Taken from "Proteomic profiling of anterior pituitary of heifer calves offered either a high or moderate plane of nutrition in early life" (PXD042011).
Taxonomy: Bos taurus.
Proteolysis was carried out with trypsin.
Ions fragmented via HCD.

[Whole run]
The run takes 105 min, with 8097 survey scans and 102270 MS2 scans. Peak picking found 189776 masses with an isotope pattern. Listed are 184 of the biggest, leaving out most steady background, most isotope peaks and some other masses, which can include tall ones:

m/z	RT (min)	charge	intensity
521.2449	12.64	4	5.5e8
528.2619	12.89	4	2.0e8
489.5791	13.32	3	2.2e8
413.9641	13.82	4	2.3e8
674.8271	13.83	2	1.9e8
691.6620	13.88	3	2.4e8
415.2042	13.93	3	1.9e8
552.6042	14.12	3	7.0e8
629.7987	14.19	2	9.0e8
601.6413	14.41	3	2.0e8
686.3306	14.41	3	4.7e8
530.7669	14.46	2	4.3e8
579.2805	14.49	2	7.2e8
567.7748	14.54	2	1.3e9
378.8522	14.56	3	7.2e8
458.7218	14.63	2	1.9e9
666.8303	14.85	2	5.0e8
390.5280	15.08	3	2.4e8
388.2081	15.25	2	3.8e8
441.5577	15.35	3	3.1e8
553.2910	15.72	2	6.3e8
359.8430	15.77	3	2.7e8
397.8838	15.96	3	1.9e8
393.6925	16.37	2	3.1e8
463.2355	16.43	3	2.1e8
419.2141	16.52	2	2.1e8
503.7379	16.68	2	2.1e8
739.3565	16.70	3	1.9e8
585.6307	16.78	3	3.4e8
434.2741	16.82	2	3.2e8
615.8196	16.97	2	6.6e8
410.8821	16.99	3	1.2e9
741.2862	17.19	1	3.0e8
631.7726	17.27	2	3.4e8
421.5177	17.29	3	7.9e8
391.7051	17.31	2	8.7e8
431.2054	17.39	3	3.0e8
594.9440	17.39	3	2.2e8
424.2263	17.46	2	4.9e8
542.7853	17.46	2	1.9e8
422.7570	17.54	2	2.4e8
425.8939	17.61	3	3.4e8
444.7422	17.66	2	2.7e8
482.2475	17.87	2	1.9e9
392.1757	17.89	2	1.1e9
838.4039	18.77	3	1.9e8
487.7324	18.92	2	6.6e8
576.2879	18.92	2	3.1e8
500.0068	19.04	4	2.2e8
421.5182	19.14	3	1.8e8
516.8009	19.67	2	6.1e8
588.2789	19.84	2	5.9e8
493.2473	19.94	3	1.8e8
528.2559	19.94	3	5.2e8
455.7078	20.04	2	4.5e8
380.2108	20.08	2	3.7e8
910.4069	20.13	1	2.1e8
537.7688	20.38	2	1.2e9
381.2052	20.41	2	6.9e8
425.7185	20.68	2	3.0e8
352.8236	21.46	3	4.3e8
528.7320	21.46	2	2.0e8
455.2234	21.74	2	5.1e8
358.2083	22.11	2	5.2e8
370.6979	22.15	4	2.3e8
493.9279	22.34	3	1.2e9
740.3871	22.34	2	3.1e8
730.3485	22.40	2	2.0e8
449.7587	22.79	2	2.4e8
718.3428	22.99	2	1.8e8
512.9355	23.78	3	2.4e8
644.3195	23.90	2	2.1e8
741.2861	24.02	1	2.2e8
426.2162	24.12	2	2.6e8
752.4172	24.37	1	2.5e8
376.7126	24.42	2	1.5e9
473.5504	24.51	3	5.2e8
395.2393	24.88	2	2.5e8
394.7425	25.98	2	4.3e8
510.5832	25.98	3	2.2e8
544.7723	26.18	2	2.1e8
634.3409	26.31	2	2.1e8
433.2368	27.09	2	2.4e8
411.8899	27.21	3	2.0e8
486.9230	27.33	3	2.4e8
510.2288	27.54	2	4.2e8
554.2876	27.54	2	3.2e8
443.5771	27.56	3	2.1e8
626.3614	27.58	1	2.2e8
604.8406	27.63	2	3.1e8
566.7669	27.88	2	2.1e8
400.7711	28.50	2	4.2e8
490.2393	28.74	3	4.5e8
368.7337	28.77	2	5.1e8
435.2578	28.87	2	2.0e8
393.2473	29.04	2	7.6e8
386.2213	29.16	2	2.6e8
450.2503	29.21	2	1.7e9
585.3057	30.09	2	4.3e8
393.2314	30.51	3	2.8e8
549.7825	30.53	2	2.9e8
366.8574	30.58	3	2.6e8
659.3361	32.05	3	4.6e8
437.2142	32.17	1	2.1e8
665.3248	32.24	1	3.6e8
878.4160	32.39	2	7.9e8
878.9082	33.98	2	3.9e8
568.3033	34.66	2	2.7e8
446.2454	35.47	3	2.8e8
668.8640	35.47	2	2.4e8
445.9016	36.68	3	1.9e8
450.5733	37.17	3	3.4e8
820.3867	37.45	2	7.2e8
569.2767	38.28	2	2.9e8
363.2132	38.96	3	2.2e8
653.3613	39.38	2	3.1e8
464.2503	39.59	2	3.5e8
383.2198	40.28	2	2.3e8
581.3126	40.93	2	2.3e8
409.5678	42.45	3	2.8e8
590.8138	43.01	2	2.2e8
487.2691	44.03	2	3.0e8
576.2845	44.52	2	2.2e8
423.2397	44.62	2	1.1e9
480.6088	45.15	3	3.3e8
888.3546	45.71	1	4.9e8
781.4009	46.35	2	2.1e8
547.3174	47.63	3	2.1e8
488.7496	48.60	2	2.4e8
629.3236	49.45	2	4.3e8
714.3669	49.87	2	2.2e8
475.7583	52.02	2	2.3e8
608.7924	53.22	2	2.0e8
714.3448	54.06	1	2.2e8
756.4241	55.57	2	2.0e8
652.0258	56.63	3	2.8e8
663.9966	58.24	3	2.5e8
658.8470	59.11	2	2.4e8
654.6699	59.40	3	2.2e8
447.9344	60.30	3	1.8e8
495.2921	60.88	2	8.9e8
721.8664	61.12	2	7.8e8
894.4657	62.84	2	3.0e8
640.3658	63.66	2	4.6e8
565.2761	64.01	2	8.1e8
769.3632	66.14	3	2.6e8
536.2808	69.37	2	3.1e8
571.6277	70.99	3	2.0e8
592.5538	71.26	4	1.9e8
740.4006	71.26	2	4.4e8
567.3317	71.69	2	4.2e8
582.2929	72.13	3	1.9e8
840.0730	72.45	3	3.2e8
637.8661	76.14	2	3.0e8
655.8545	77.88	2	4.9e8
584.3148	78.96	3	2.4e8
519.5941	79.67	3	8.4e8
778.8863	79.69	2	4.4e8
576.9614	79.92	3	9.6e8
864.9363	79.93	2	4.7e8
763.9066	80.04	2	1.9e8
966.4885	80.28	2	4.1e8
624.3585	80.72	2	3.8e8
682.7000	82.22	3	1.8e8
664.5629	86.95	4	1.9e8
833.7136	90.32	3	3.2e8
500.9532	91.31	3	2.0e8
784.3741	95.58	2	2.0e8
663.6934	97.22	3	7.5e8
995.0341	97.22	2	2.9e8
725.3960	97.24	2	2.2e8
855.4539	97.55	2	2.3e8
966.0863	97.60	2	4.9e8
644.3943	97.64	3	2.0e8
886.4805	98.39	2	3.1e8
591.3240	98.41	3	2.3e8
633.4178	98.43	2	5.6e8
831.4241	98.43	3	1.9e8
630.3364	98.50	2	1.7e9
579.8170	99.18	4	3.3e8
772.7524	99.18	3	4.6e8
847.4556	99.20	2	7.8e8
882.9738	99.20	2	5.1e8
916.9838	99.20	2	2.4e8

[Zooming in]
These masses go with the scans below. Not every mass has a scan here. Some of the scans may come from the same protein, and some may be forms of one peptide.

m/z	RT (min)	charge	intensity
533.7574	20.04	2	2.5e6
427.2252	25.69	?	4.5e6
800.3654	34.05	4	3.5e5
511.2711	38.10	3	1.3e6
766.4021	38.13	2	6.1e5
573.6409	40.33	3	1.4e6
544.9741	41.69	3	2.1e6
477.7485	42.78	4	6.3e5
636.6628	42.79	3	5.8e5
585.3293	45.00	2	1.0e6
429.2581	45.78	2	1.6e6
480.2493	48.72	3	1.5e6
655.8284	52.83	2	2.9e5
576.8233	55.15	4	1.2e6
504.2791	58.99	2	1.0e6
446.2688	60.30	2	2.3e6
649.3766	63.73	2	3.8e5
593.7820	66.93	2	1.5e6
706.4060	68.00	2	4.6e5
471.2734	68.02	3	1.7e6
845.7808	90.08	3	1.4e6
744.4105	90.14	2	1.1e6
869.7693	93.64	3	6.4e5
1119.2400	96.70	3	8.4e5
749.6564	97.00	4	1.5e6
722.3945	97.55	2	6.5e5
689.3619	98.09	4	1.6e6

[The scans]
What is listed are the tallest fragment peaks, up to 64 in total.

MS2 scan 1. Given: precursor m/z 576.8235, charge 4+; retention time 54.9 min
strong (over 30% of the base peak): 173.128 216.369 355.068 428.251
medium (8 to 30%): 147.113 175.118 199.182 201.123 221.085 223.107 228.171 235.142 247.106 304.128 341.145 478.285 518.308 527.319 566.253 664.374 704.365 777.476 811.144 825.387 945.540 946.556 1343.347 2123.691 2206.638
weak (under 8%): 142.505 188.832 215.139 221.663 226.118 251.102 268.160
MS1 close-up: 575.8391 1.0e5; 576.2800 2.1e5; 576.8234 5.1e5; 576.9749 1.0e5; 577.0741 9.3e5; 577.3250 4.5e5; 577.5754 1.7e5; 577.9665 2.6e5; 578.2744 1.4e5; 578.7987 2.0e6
Candidate: VKLEGHELPNELPAHLVPPSK
Confidence: probable, 90%
Also possible: n/a
From: a variant or close relative of EH domain-containing protein 1 (EHD1, Q5E9R3)
Matched peaks: 428.251 (y4); 341.145 (int(PNE)); 147.113 (y1); 527.319 (b5); 228.171 (b2); 518.308 (int(PAHLV)); 664.374 (b6)

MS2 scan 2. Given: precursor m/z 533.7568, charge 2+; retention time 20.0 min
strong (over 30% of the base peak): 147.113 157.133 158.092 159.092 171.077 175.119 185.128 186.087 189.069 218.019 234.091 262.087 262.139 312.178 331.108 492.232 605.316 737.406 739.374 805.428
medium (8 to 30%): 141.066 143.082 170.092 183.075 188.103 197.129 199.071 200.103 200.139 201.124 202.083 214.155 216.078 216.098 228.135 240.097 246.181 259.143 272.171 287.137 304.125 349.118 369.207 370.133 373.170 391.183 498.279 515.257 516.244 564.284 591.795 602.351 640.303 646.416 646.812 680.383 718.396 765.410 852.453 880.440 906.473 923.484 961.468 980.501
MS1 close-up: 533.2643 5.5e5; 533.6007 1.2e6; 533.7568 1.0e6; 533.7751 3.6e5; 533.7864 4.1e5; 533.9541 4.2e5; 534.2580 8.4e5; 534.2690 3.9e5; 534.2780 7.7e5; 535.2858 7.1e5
Candidate: C[+57.0215]TSIITEDK
Confidence: confident, 99%
Also possible: n/a
From: Acid ceramidase (ASAH1, Q17QB3)
Matched peaks: 805.428 (y7); 492.232 (y4); 605.316 (y5); 234.091 (a2); 147.113 (y1); 262.139 (y2); 262.087 (b2); 331.108 (b3-H2O); 718.396 (y6); 906.473 (y8); 349.118 (b3); 373.170 (y3-H2O); 391.183 (y3)

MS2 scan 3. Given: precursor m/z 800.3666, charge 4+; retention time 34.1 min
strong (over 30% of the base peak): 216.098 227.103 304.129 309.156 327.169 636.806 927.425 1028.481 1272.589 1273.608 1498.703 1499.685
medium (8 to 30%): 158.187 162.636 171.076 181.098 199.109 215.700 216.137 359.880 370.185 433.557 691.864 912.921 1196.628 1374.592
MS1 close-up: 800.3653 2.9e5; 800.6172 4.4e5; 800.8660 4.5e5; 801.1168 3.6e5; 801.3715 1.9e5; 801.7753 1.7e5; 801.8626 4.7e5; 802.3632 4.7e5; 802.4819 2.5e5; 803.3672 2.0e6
Candidate: TNSDSALHQSTMTPTQPEPFTGGSQDAHQK
Confidence: possible, 60%
Also possible: n/a
From: CRTC1 protein (CRTC1, A1A4H5), if the peptide is right
Matched peaks: 1272.589 (y12); 216.098 (b2); 309.156 (int(PTQ-H2O)); 327.169 (int(PTQ)); 1028.481 (y10); 636.806 (y12 2+); 927.425 (y9); 1498.703 (y14); 1374.592 (b13); 912.921 (y17 2+)

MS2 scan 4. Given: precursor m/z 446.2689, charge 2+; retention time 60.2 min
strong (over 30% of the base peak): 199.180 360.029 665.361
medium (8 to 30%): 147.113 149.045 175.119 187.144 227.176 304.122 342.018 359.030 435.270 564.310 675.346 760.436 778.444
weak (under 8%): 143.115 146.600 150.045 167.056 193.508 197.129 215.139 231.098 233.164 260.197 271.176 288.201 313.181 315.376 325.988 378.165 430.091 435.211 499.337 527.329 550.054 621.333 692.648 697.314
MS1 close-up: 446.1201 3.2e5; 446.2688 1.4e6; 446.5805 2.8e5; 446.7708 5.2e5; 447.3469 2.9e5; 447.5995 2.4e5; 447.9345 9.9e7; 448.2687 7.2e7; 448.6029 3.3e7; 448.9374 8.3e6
Candidate: ILTEFLR
Confidence: probable, 95%
Also possible: n/a
From: Protein Niban 2 (NIBAN2, A0AAA9RW37)
Matched peaks: 665.361 (y5); 199.180 (a2); 778.444 (y6); 175.119 (y1); 435.270 (y3); 564.310 (y4); 187.144 (int(LT-CO)); 227.176 (b2); 760.436 (y6-H2O); 271.176 (y2-NH3); 231.098 (int(TE)); 378.165 (int(TEF)); 288.201 (y2); 197.129 (int(LT-H2O)); 215.139 (int(LT))

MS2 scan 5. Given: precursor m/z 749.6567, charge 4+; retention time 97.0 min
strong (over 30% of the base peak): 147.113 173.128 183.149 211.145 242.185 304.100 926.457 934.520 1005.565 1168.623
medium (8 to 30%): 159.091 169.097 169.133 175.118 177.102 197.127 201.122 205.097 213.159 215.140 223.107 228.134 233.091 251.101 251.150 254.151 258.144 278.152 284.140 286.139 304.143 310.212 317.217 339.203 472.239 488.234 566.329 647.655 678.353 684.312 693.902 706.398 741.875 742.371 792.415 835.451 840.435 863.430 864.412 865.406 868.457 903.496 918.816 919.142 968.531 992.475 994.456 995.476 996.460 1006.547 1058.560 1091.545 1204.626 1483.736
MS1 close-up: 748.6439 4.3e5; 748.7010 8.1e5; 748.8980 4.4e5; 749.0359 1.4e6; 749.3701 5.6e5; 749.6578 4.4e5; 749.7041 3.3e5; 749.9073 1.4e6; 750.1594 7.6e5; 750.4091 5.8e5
Candidate: IKPLQNLSLHPGSSAFHYAVELFEGLK
Confidence: probable, 90%
Also possible: n/a
From: Branched-chain-amino-acid aminotransferase (BCAT1, A0AAA9SX45)
Matched peaks: 1005.565 (y9); 1168.623 (y10); 926.457 (y17 2+); 242.185 (b2); 147.113 (y1); 934.520 (y8); 919.142 (y25 3+ M+1); 835.451 (y7); 339.203 (b6-NH3 2+); 317.217 (y3); 566.329 (int(PLQNL)); 918.816 (y25 3+)

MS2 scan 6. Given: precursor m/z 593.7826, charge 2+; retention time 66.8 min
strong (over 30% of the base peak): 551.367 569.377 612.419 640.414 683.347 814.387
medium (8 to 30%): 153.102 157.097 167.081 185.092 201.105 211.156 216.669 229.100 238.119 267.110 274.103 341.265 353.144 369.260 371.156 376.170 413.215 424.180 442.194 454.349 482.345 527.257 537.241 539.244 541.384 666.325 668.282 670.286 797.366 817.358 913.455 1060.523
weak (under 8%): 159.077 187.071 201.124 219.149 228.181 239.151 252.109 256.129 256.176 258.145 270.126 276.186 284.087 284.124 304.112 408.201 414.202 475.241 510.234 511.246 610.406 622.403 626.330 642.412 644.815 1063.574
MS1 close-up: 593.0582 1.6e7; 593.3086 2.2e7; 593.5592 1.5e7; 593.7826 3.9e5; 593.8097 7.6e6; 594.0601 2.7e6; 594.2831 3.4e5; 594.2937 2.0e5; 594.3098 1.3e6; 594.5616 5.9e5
Candidate: ASDAPAPEAETK
Confidence: probable, 85%
Also possible: n/a
From: Transmembrane protein 218 (TMEM218, A5PJF4)
Matched peaks: 442.194 (b5); 913.455 (y9); 274.103 (b3); 424.180 (b5-H2O); 159.077 (b2)

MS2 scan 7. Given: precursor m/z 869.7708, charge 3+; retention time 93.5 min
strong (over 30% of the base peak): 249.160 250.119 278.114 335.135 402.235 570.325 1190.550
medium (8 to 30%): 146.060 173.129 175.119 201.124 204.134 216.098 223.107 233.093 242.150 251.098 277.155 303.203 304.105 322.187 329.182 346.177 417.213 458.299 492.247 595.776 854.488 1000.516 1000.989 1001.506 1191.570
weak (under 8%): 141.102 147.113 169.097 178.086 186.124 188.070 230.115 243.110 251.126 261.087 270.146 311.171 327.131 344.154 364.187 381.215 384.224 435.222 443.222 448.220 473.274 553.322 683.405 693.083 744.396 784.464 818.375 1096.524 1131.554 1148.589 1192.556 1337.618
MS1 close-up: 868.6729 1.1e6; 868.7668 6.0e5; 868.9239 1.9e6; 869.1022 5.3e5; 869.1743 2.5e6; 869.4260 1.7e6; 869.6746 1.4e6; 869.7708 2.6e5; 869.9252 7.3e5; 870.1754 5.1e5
Candidate: no confident match

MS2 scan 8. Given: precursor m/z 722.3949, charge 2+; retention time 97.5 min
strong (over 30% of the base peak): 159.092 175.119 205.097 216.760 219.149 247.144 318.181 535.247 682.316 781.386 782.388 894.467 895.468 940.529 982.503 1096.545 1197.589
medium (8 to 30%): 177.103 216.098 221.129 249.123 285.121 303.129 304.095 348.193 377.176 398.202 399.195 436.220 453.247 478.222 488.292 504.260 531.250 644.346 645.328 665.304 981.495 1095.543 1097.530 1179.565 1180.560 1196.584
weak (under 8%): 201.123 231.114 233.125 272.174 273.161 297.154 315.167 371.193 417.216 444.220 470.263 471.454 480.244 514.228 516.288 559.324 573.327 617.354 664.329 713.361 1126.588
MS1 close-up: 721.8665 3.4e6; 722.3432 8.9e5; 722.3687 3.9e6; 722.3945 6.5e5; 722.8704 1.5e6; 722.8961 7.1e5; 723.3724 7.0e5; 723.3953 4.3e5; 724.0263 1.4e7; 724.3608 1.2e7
Candidate: GFLWPGLNAPLMK
Confidence: probable, 90%
Also possible: n/a
From: Small ribosomal subunit protein uS5m (MRPS5, Q2KID9)
Matched peaks: 940.529 (y9); 159.092 (imm. W); 205.097 (b2); 318.181 (b3); 488.292 (y4); 177.103 (a2); 504.260 (b4); 559.324 (y5)
Probable second peptide in the scan: VFTNSLVFGTSDR/2 at m/z 721.87, with 175.119 (y1); 247.144 (b2); 348.193 (b3); 377.176 (y3); 478.222 (y4); 535.247 (y5); 682.316 (y6); 781.386 (y7); 894.467 (y8); 981.495 (y9); 1095.543 (y10); 1196.584 (y11)

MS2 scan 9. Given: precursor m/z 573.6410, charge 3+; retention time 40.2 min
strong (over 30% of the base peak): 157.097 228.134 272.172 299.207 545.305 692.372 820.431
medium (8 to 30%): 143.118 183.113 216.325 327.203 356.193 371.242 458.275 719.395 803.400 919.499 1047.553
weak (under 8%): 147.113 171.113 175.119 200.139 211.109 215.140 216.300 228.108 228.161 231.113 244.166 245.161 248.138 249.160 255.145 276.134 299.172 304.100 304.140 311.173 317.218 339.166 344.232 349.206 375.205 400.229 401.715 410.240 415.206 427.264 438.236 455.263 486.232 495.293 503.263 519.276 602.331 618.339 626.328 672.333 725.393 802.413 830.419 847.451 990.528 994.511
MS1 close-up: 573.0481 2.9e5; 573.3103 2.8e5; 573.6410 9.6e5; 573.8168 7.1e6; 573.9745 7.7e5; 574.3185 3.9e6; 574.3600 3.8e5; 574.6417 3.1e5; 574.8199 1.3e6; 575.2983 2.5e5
Candidate: RKDPEVFQTVSDGLK
Confidence: probable, 90%
Also possible: n/a
From: a variant or close relative of EH domain-containing protein 1 (EHD1, Q5E9R3)
Matched peaks: 299.207 (y3-H2O); 719.395 (y7); 626.328 (b5); 519.276 (y5); 400.229 (b3); 147.113 (y1); 847.451 (y8); 317.218 (y3); 725.393 (b6); 618.339 (y6); 994.511 (y9); 830.419 (y8-NH3)
Probable second peptide in the scan: VGAVQFSSVPR/2 at m/z 573.82, with 157.097 (b2); 175.119 (y1); 228.134 (b3); 272.172 (y2); 327.203 (b4); 371.242 (y3); 455.263 (b5); 458.275 (y4); 545.305 (y5); 602.331 (b6); 692.372 (y6); 820.431 (y7); 919.499 (y8); 1047.553 (y10)

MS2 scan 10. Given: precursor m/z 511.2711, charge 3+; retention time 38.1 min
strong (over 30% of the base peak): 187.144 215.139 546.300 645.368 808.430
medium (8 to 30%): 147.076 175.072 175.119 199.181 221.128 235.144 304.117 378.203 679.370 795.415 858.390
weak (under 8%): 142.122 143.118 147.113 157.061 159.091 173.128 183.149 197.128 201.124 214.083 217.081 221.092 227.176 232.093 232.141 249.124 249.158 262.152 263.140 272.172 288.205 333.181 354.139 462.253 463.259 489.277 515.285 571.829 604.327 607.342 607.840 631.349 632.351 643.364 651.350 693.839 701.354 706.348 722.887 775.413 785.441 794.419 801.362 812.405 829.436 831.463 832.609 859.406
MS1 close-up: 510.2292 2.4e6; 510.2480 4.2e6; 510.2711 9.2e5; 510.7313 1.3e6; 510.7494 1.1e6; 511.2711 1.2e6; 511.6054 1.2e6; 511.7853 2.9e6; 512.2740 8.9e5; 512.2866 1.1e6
Candidate: SSGSALTVWGTGRPR
Confidence: probable, 90%
Also possible: n/a
From: GDP-L-fucose synthase (GFUS, A0A3Q1M2A1)
Matched peaks: 147.076 (a2); 679.370 (y13 2+); 175.119 (y1); 175.072 (b2); 272.172 (y2); 571.829 (y10 2+); 214.083 (b3-H2O); 159.091 (imm. W); 157.061 (b2-H2O); 515.285 (y9 2+); 643.364 (y6); 829.436 (y7); 607.840 (y11 2+ M+1); 607.342 (y11 2+); 722.887 (y14 2+); 232.093 (b3)

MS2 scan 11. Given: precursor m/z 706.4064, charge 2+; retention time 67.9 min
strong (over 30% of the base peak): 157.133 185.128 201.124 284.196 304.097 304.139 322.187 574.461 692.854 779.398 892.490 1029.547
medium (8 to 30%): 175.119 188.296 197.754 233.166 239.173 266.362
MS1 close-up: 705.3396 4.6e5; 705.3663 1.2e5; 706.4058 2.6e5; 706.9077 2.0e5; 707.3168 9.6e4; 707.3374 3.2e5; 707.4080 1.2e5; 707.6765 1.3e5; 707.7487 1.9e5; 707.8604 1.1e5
Candidate: IAVVHILQTDFR
Confidence: confident, 99%
Also possible: n/a
From: SPRY domain-containing protein 4 (SPRYD4, A0AAA9TJJ2)
Matched peaks: 185.128 (b2); 322.187 (y2); 779.398 (y6); 1029.547 (y8); 892.490 (y7); 284.196 (b3); 157.133 (a2); 175.119 (y1)

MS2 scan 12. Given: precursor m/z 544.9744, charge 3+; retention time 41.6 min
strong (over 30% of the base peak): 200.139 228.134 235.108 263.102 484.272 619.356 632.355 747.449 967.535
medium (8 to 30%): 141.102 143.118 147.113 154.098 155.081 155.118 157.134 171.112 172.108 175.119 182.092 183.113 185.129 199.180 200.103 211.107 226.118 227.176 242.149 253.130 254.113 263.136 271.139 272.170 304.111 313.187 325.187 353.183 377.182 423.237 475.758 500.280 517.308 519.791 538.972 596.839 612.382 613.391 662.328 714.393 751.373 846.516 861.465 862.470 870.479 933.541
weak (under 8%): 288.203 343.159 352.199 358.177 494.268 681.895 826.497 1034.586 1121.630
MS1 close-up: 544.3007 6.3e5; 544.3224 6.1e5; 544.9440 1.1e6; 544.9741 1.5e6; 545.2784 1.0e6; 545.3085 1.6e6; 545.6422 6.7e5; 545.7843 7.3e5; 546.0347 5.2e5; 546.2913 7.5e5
Candidate: QAAVAASTSVKPIFSR
Confidence: confident, 99%
Also possible: n/a
From: NADH dehydrogenase [ubiquinone] 1 alpha subcomplex subunit 6 (NDUFA6, Q02366)
Matched peaks: 619.356 (y5); 632.355 (y12 2+); 747.449 (y6); 175.119 (y1); 242.149 (int(AAV)); 353.183 (b4-NH3); 596.839 (y11 2+); 182.092 (b2-H2O); 172.108 (a2); 200.103 (b2); 933.541 (y8); 313.187 (int(AAVA)); 423.237 (b5-H2O); 538.972 (prec-H2O 3+); 254.113 (b3-NH3); 846.516 (y7); 253.130 (b3-H2O); 271.139 (b3); 1121.630 (y10); 681.895 (y13 2+); 1034.586 (y9); 352.199 (b4-H2O); 494.268 (b6-H2O)

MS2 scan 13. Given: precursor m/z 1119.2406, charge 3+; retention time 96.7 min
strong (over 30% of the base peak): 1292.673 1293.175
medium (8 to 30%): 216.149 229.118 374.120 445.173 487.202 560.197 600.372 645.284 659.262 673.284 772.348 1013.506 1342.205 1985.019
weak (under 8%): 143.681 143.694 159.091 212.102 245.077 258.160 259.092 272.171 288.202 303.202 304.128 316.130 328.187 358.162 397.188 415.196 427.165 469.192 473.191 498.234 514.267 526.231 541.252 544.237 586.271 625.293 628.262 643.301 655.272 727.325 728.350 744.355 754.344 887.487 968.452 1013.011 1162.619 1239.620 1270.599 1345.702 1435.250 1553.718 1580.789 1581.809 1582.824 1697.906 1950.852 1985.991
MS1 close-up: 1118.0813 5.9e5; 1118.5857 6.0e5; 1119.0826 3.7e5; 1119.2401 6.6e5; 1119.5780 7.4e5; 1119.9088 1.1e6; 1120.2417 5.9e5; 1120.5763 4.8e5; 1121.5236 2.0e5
Candidate: LDEEWVPYSTSASLYIRPTFIGTEPSLGVK
Confidence: probable, 90%
Also possible: n/a
From: Branched-chain-amino-acid aminotransferase (BCAT1, A0AAA9SX45)
Matched peaks: 1293.175 (y24 2+ M+1); 1292.673 (y24 2+); 673.284 (b5); 600.372 (y6); 772.348 (b6); 374.120 (int(DEE)); 487.202 (b4); 645.284 (a5); 560.197 (int(DEEW)); 229.118 (b2); 445.173 (int(EEW)); 1342.205 (y25 2+); 159.091 (imm. W); 358.162 (b3); 744.355 (a6); 544.237 (int(EEWV)); 415.196 (int(EWV)); 397.188 (int(EWV-H2O)); 655.272 (b5-H2O); 887.487 (y9); 1162.619 (y22 2+); 754.344 (b6-H2O); 303.202 (y3); 1435.250 (y26 2+); 469.192 (b4-H2O)

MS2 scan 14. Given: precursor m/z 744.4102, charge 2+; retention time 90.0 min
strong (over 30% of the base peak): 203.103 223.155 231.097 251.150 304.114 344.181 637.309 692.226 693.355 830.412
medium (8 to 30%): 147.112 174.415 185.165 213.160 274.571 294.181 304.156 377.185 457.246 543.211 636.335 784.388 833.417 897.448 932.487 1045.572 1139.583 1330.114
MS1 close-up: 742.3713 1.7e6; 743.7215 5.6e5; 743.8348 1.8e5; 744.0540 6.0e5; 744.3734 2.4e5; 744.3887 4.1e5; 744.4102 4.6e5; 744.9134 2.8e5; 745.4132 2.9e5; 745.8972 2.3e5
Candidate: TELVLVNYVYFK
Confidence: confident, 99%
Also possible: n/a
From: Serpin A3-4 (SERPINA3-4, A2I7N0) (or a close relative)
Matched peaks: 231.097 (b2); 344.181 (b3); 203.103 (a2); 1045.572 (y8); 147.112 (y1); 457.246 (y3); 294.181 (y2); 833.417 (y6); 932.487 (y7)
Probable second peptide in the scan: HLSGNQFILELFHGPTGSFK/3 at m/z 743.72, with 251.150 (b2); 636.335 (y6); 637.309 (b6); 693.355 (y7); 830.412 (y8); 1139.583 (b10)

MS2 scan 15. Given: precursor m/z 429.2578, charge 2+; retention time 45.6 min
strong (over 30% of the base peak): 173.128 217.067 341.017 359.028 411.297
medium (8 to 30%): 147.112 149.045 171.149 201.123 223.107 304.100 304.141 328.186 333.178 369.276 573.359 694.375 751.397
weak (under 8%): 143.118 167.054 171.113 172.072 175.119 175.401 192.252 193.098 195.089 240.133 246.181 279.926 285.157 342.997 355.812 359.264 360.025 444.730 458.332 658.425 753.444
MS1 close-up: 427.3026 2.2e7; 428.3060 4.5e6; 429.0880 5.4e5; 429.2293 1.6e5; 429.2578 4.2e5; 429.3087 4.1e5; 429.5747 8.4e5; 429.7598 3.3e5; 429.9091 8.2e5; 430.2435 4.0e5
Candidate: NGLDVLVK
Confidence: probable, 90%
Also possible: n/a
From: Mitochondrial 2-oxoglutarate/malate carrier protein (SLC25A11, P22292)
Matched peaks: 147.112 (y1); 573.359 (y5); 694.375 (b7-NH3); 246.181 (y2); 458.332 (y4); 359.264 (y3); 285.157 (b3); 172.072 (b2)

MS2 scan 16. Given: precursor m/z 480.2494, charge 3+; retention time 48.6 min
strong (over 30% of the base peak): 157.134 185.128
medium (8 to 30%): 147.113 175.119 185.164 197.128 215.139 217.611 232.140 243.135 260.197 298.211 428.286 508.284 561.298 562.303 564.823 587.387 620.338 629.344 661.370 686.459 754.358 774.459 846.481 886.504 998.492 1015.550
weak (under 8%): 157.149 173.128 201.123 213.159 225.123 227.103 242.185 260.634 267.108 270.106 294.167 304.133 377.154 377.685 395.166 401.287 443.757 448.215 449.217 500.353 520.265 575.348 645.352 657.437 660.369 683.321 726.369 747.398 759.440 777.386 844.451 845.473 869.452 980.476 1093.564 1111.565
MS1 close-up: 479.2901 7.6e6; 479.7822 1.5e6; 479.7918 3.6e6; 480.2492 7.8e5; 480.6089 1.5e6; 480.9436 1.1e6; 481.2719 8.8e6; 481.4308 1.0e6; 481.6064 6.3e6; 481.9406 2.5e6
Candidate: EHQISPGDFPALK
Confidence: probable, 90%
Also possible: n/a
From: a variant or close relative of EH domain-containing protein 1 (EHD1, Q5E9R3)
Matched peaks: 147.113 (y1); 260.197 (y2); 428.286 (y4); 395.166 (b3); 747.398 (y7); 267.108 (b2); 844.451 (y8); 242.185 (y2-H2O); 575.348 (y5); 377.154 (b3-H2O)
Probable second peptide in the scan: IALVITDGR/2 at m/z 479.29, with 175.119 (y1); 185.128 (b2); 232.140 (y2); 298.211 (b3); 448.215 (y4); 561.298 (y5); 660.369 (y6)

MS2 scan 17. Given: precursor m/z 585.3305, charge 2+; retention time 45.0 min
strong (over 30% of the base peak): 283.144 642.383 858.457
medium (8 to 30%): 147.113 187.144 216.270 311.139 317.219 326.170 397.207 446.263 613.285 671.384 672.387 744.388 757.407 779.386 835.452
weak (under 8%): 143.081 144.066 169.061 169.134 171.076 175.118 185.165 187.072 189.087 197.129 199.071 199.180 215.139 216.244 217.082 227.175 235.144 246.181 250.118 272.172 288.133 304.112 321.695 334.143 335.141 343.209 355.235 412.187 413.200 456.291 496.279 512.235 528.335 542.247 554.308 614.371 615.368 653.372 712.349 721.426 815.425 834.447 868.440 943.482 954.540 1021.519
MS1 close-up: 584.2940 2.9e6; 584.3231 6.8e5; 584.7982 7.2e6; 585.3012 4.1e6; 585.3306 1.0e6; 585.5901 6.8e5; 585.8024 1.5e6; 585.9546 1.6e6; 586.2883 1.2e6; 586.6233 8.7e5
Candidate: LLQAPELETR
Confidence: probable, 90%
Also possible: n/a
From: NAD(+) hydrolase SARM1 (SARM1, E1BIR9)
Matched peaks: 744.388 (y6); 175.118 (y1); 199.180 (a2); 815.425 (y7); 943.482 (y8); 355.235 (b3); 227.175 (b2)

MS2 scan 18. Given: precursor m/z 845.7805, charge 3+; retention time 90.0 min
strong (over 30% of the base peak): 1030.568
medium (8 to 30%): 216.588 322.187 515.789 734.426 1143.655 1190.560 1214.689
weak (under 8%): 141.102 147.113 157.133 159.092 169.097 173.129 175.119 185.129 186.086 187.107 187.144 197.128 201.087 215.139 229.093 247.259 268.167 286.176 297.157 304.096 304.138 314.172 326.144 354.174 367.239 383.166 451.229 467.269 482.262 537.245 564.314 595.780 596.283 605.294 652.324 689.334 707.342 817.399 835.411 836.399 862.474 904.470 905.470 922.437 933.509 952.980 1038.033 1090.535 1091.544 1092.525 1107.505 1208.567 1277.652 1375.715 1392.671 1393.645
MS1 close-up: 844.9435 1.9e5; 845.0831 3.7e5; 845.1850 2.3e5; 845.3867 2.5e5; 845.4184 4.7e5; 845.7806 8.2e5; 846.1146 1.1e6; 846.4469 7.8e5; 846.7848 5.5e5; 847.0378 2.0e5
Candidate: GGGGPGPGGLQSGQTIALPAQGLIEFR
Confidence: confident, 99%
Also possible: n/a
From: Purine rich element binding protein B (PURB, A0A3Q1MCZ1)
Matched peaks: 1030.568 (y9); 1214.689 (y11); 1190.560 (b15-H2O); 322.187 (y2); 1143.655 (y10); 734.426 (y6); 515.789 (y9 2+); 1208.567 (b15); 835.411 (b11); 862.474 (y7); 933.509 (y8); 297.157 (int(PAQ)); 1107.505 (b14); 707.342 (b10); 215.139 (int(TI)); 169.097 (int(PA)); 564.314 (y4); 185.129 (int(IA)); 175.119 (y1); 229.093 (b4); 187.144 (int(TI-CO)); 286.176 (int(TIA)); 141.102 (int(PA-CO)); 451.229 (y3); 922.437 (b12); 1392.671 (b17); 197.128 (int(TI-H2O)); 383.166 (b6); 326.144 (b5); 817.399 (b11-H2O); 689.334 (b10-H2O); 268.167 (int(TIA-H2O)); 157.133 (int(IA-CO)); 537.245 (b8); 186.086 (int(GQ)); 467.269 (y8 2+)

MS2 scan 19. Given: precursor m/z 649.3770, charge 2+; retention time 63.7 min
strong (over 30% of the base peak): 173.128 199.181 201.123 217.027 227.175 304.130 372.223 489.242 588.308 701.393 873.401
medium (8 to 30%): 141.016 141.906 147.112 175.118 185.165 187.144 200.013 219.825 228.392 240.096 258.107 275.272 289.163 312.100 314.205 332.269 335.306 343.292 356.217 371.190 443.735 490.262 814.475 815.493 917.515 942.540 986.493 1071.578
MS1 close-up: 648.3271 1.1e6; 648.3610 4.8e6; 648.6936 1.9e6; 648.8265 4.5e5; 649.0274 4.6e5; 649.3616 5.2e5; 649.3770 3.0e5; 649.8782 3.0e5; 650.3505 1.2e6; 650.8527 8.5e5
Candidate: LLEQILVAENR
Confidence: confident, 99%
Also possible: n/a
From: NAD(+) hydrolase SARM1 (SARM1, E1BIR9)
Matched peaks: 199.181 (a2); 701.393 (y6); 588.308 (y5); 489.242 (y4); 227.175 (b2); 1071.578 (y9); 814.475 (y7); 289.163 (y2); 258.107 (int(EQ)); 942.540 (y8); 175.118 (y1); 356.217 (b3); 240.096 (int(EQ-H2O)); 371.190 (int(LEQ))

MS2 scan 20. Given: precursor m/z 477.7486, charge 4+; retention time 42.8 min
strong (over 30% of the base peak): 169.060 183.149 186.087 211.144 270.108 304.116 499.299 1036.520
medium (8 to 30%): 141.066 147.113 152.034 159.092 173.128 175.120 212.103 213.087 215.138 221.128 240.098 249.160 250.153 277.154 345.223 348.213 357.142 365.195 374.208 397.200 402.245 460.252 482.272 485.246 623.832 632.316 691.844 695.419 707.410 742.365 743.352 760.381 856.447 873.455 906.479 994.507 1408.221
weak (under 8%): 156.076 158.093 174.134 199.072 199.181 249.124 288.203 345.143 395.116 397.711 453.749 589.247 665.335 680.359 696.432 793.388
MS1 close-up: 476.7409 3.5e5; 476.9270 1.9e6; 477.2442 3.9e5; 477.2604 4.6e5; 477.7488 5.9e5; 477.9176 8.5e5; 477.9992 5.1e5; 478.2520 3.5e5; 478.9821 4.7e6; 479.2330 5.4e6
Candidate: IEREHQISPGDFPNLR
Confidence: probable, 90%
Also possible: n/a
From: EH domain-containing protein 1 (EHD1, Q5E9R3)
Matched peaks: 499.299 (y4); 270.108 (int(PGD)); 175.120 (y1); 402.245 (y3); 397.200 (b6 2+); 250.153 (y4 2+); 357.142 (int(SPGD)); 482.272 (y4-NH3); 906.479 (b7); 215.138 (a2); 288.203 (y2); 453.749 (b7 2+); 665.335 (b5); 793.388 (b6); 158.093 (y1-NH3)
Probable second peptide in the scan: GQPIYIQFSNHK/3 at m/z 477.92, with 147.113 (y1); 186.087 (b2); 485.246 (y4); 632.316 (y5); 873.455 (y7); 1036.520 (y8)

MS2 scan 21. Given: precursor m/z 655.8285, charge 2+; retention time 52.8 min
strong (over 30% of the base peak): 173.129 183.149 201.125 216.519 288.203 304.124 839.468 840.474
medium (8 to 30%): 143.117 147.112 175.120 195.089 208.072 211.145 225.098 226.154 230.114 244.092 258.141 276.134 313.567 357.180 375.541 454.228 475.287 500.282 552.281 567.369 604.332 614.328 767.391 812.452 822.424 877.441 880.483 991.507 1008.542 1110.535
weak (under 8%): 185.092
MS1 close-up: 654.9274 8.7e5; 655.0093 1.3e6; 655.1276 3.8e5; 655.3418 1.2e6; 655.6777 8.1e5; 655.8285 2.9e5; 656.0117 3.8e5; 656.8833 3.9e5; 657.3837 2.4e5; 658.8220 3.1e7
Candidate: not identified

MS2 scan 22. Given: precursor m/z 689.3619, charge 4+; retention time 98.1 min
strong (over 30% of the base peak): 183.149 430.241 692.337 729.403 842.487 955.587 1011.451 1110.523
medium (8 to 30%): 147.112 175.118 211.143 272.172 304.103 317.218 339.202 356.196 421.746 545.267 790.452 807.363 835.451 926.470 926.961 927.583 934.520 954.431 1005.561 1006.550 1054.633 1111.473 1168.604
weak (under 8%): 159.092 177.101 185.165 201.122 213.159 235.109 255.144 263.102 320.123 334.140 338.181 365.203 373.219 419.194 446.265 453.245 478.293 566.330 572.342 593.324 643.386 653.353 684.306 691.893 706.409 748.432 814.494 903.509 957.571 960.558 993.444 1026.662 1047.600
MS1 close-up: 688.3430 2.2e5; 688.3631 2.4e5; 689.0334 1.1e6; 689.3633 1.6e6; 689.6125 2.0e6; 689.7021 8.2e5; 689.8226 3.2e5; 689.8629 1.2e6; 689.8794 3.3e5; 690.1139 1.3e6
Compared with scan 5, the neutral mass is about 241.18 Da lighter. Shared peaks include that scan's y1, y3, y7, y8, y9, y10 and y17 2+.
Candidate: PLQNLSLHPGSSAFHYAVELFEGLK
Confidence: confident, 99%
Also possible: n/a
From: Branched-chain-amino-acid aminotransferase (BCAT1, A0AAA9SX45)
Matched peaks: 183.149 (a2); 1005.561 (y9); 1168.604 (y10); 934.520 (y8); 339.202 (b3); 211.143 (b2); 317.218 (y3); 147.112 (y1); 835.451 (y7); 926.470 (y17 2+); 903.509 (b8); 593.324 (y5); 706.409 (y6); 748.432 (b7-H2O); 453.245 (b4); 566.330 (b5); 446.265 (y4); 653.353 (b6)

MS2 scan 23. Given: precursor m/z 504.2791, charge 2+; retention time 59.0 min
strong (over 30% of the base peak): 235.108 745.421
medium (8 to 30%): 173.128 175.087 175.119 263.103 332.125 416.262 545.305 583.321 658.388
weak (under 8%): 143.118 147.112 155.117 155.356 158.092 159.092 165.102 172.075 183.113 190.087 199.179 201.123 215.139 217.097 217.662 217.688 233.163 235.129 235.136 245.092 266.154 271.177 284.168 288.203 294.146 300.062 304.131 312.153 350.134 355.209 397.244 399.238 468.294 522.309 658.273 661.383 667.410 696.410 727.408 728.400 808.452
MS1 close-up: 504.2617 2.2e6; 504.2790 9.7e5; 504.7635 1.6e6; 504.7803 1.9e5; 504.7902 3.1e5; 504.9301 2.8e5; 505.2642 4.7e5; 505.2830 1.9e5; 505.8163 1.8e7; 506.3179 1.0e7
Candidate: [-17.0265]-QSILDLAHK
Confidence: probable, 90%
Also possible: n/a
From: Branched-chain-amino-acid aminotransferase (BCAT1, A0AAA9SX45)
Matched peaks: 583.321 (y5); 696.410 (y6); 468.294 (y4); 147.112 (y1); 312.153 (b3); 355.209 (y3); 294.146 (b3-H2O); 284.168 (y2)

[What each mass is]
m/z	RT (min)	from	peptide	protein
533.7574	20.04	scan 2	C[+57.0215]TSIITEDK	ASAH1
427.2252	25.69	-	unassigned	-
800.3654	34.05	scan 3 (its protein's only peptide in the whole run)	TNSDSALHQSTMTPTQPEPFTGGSQDAHQK (uncertain)	CRTC1, if the peptide is right (rests on one peptide)
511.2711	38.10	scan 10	SSGSALTVWGTGRPR	GFUS
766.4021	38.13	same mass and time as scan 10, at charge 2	SSGSALTVWGTGRPR	GFUS
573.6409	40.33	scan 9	RKDPEVFQTVSDGLK	a variant or close relative of EHD1
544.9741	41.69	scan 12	QAAVAASTSVKPIFSR	NDUFA6
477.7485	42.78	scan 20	IEREHQISPGDFPNLR	EHD1
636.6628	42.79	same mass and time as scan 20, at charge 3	IEREHQISPGDFPNLR	EHD1
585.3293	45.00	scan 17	LLQAPELETR	SARM1
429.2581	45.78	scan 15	NGLDVLVK	SLC25A11
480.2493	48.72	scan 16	EHQISPGDFPALK	a variant or close relative of EHD1
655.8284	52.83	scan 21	unassigned	-
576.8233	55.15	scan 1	VKLEGHELPNELPAHLVPPSK	a variant or close relative of EHD1
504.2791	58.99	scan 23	[-17.0265]-QSILDLAHK	BCAT1
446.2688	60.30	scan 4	ILTEFLR	NIBAN2
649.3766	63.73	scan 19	LLEQILVAENR	SARM1
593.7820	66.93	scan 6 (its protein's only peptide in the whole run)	ASDAPAPEAETK	TMEM218 (rests on one peptide)
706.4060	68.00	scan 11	IAVVHILQTDFR	SPRYD4
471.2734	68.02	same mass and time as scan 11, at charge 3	IAVVHILQTDFR	SPRYD4
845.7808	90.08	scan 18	GGGGPGPGGLQSGQTIALPAQGLIEFR	PURB
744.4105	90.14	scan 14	TELVLVNYVYFK	SERPINA3-4 (or a close relative)
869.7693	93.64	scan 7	unassigned	-
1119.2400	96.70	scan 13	LDEEWVPYSTSASLYIRPTFIGTEPSLGVK	BCAT1
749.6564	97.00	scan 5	IKPLQNLSLHPGSSAFHYAVELFEGLK	BCAT1
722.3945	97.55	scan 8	GFLWPGLNAPLMK	MRPS5
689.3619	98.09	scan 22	PLQNLSLHPGSSAFHYAVELFEGLK	BCAT1

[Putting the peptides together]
- Scans 1, 9, 16 and 20: 4 peptides of EH domain-containing protein 1 (EHD1, Q5E9R3) or of its close relatives.
- Scans 5, 13, 22 and 23: 4 peptides of Branched-chain-amino-acid aminotransferase (BCAT1, A0AAA9SX45). These scans cover residues 143-169, 217-246 and 362-370 of its 456 residues.
- Scans 17 and 19: 2 peptides of NAD(+) hydrolase SARM1 (SARM1, E1BIR9). These scans cover residues 132-141 and 147-157 of its 728 residues.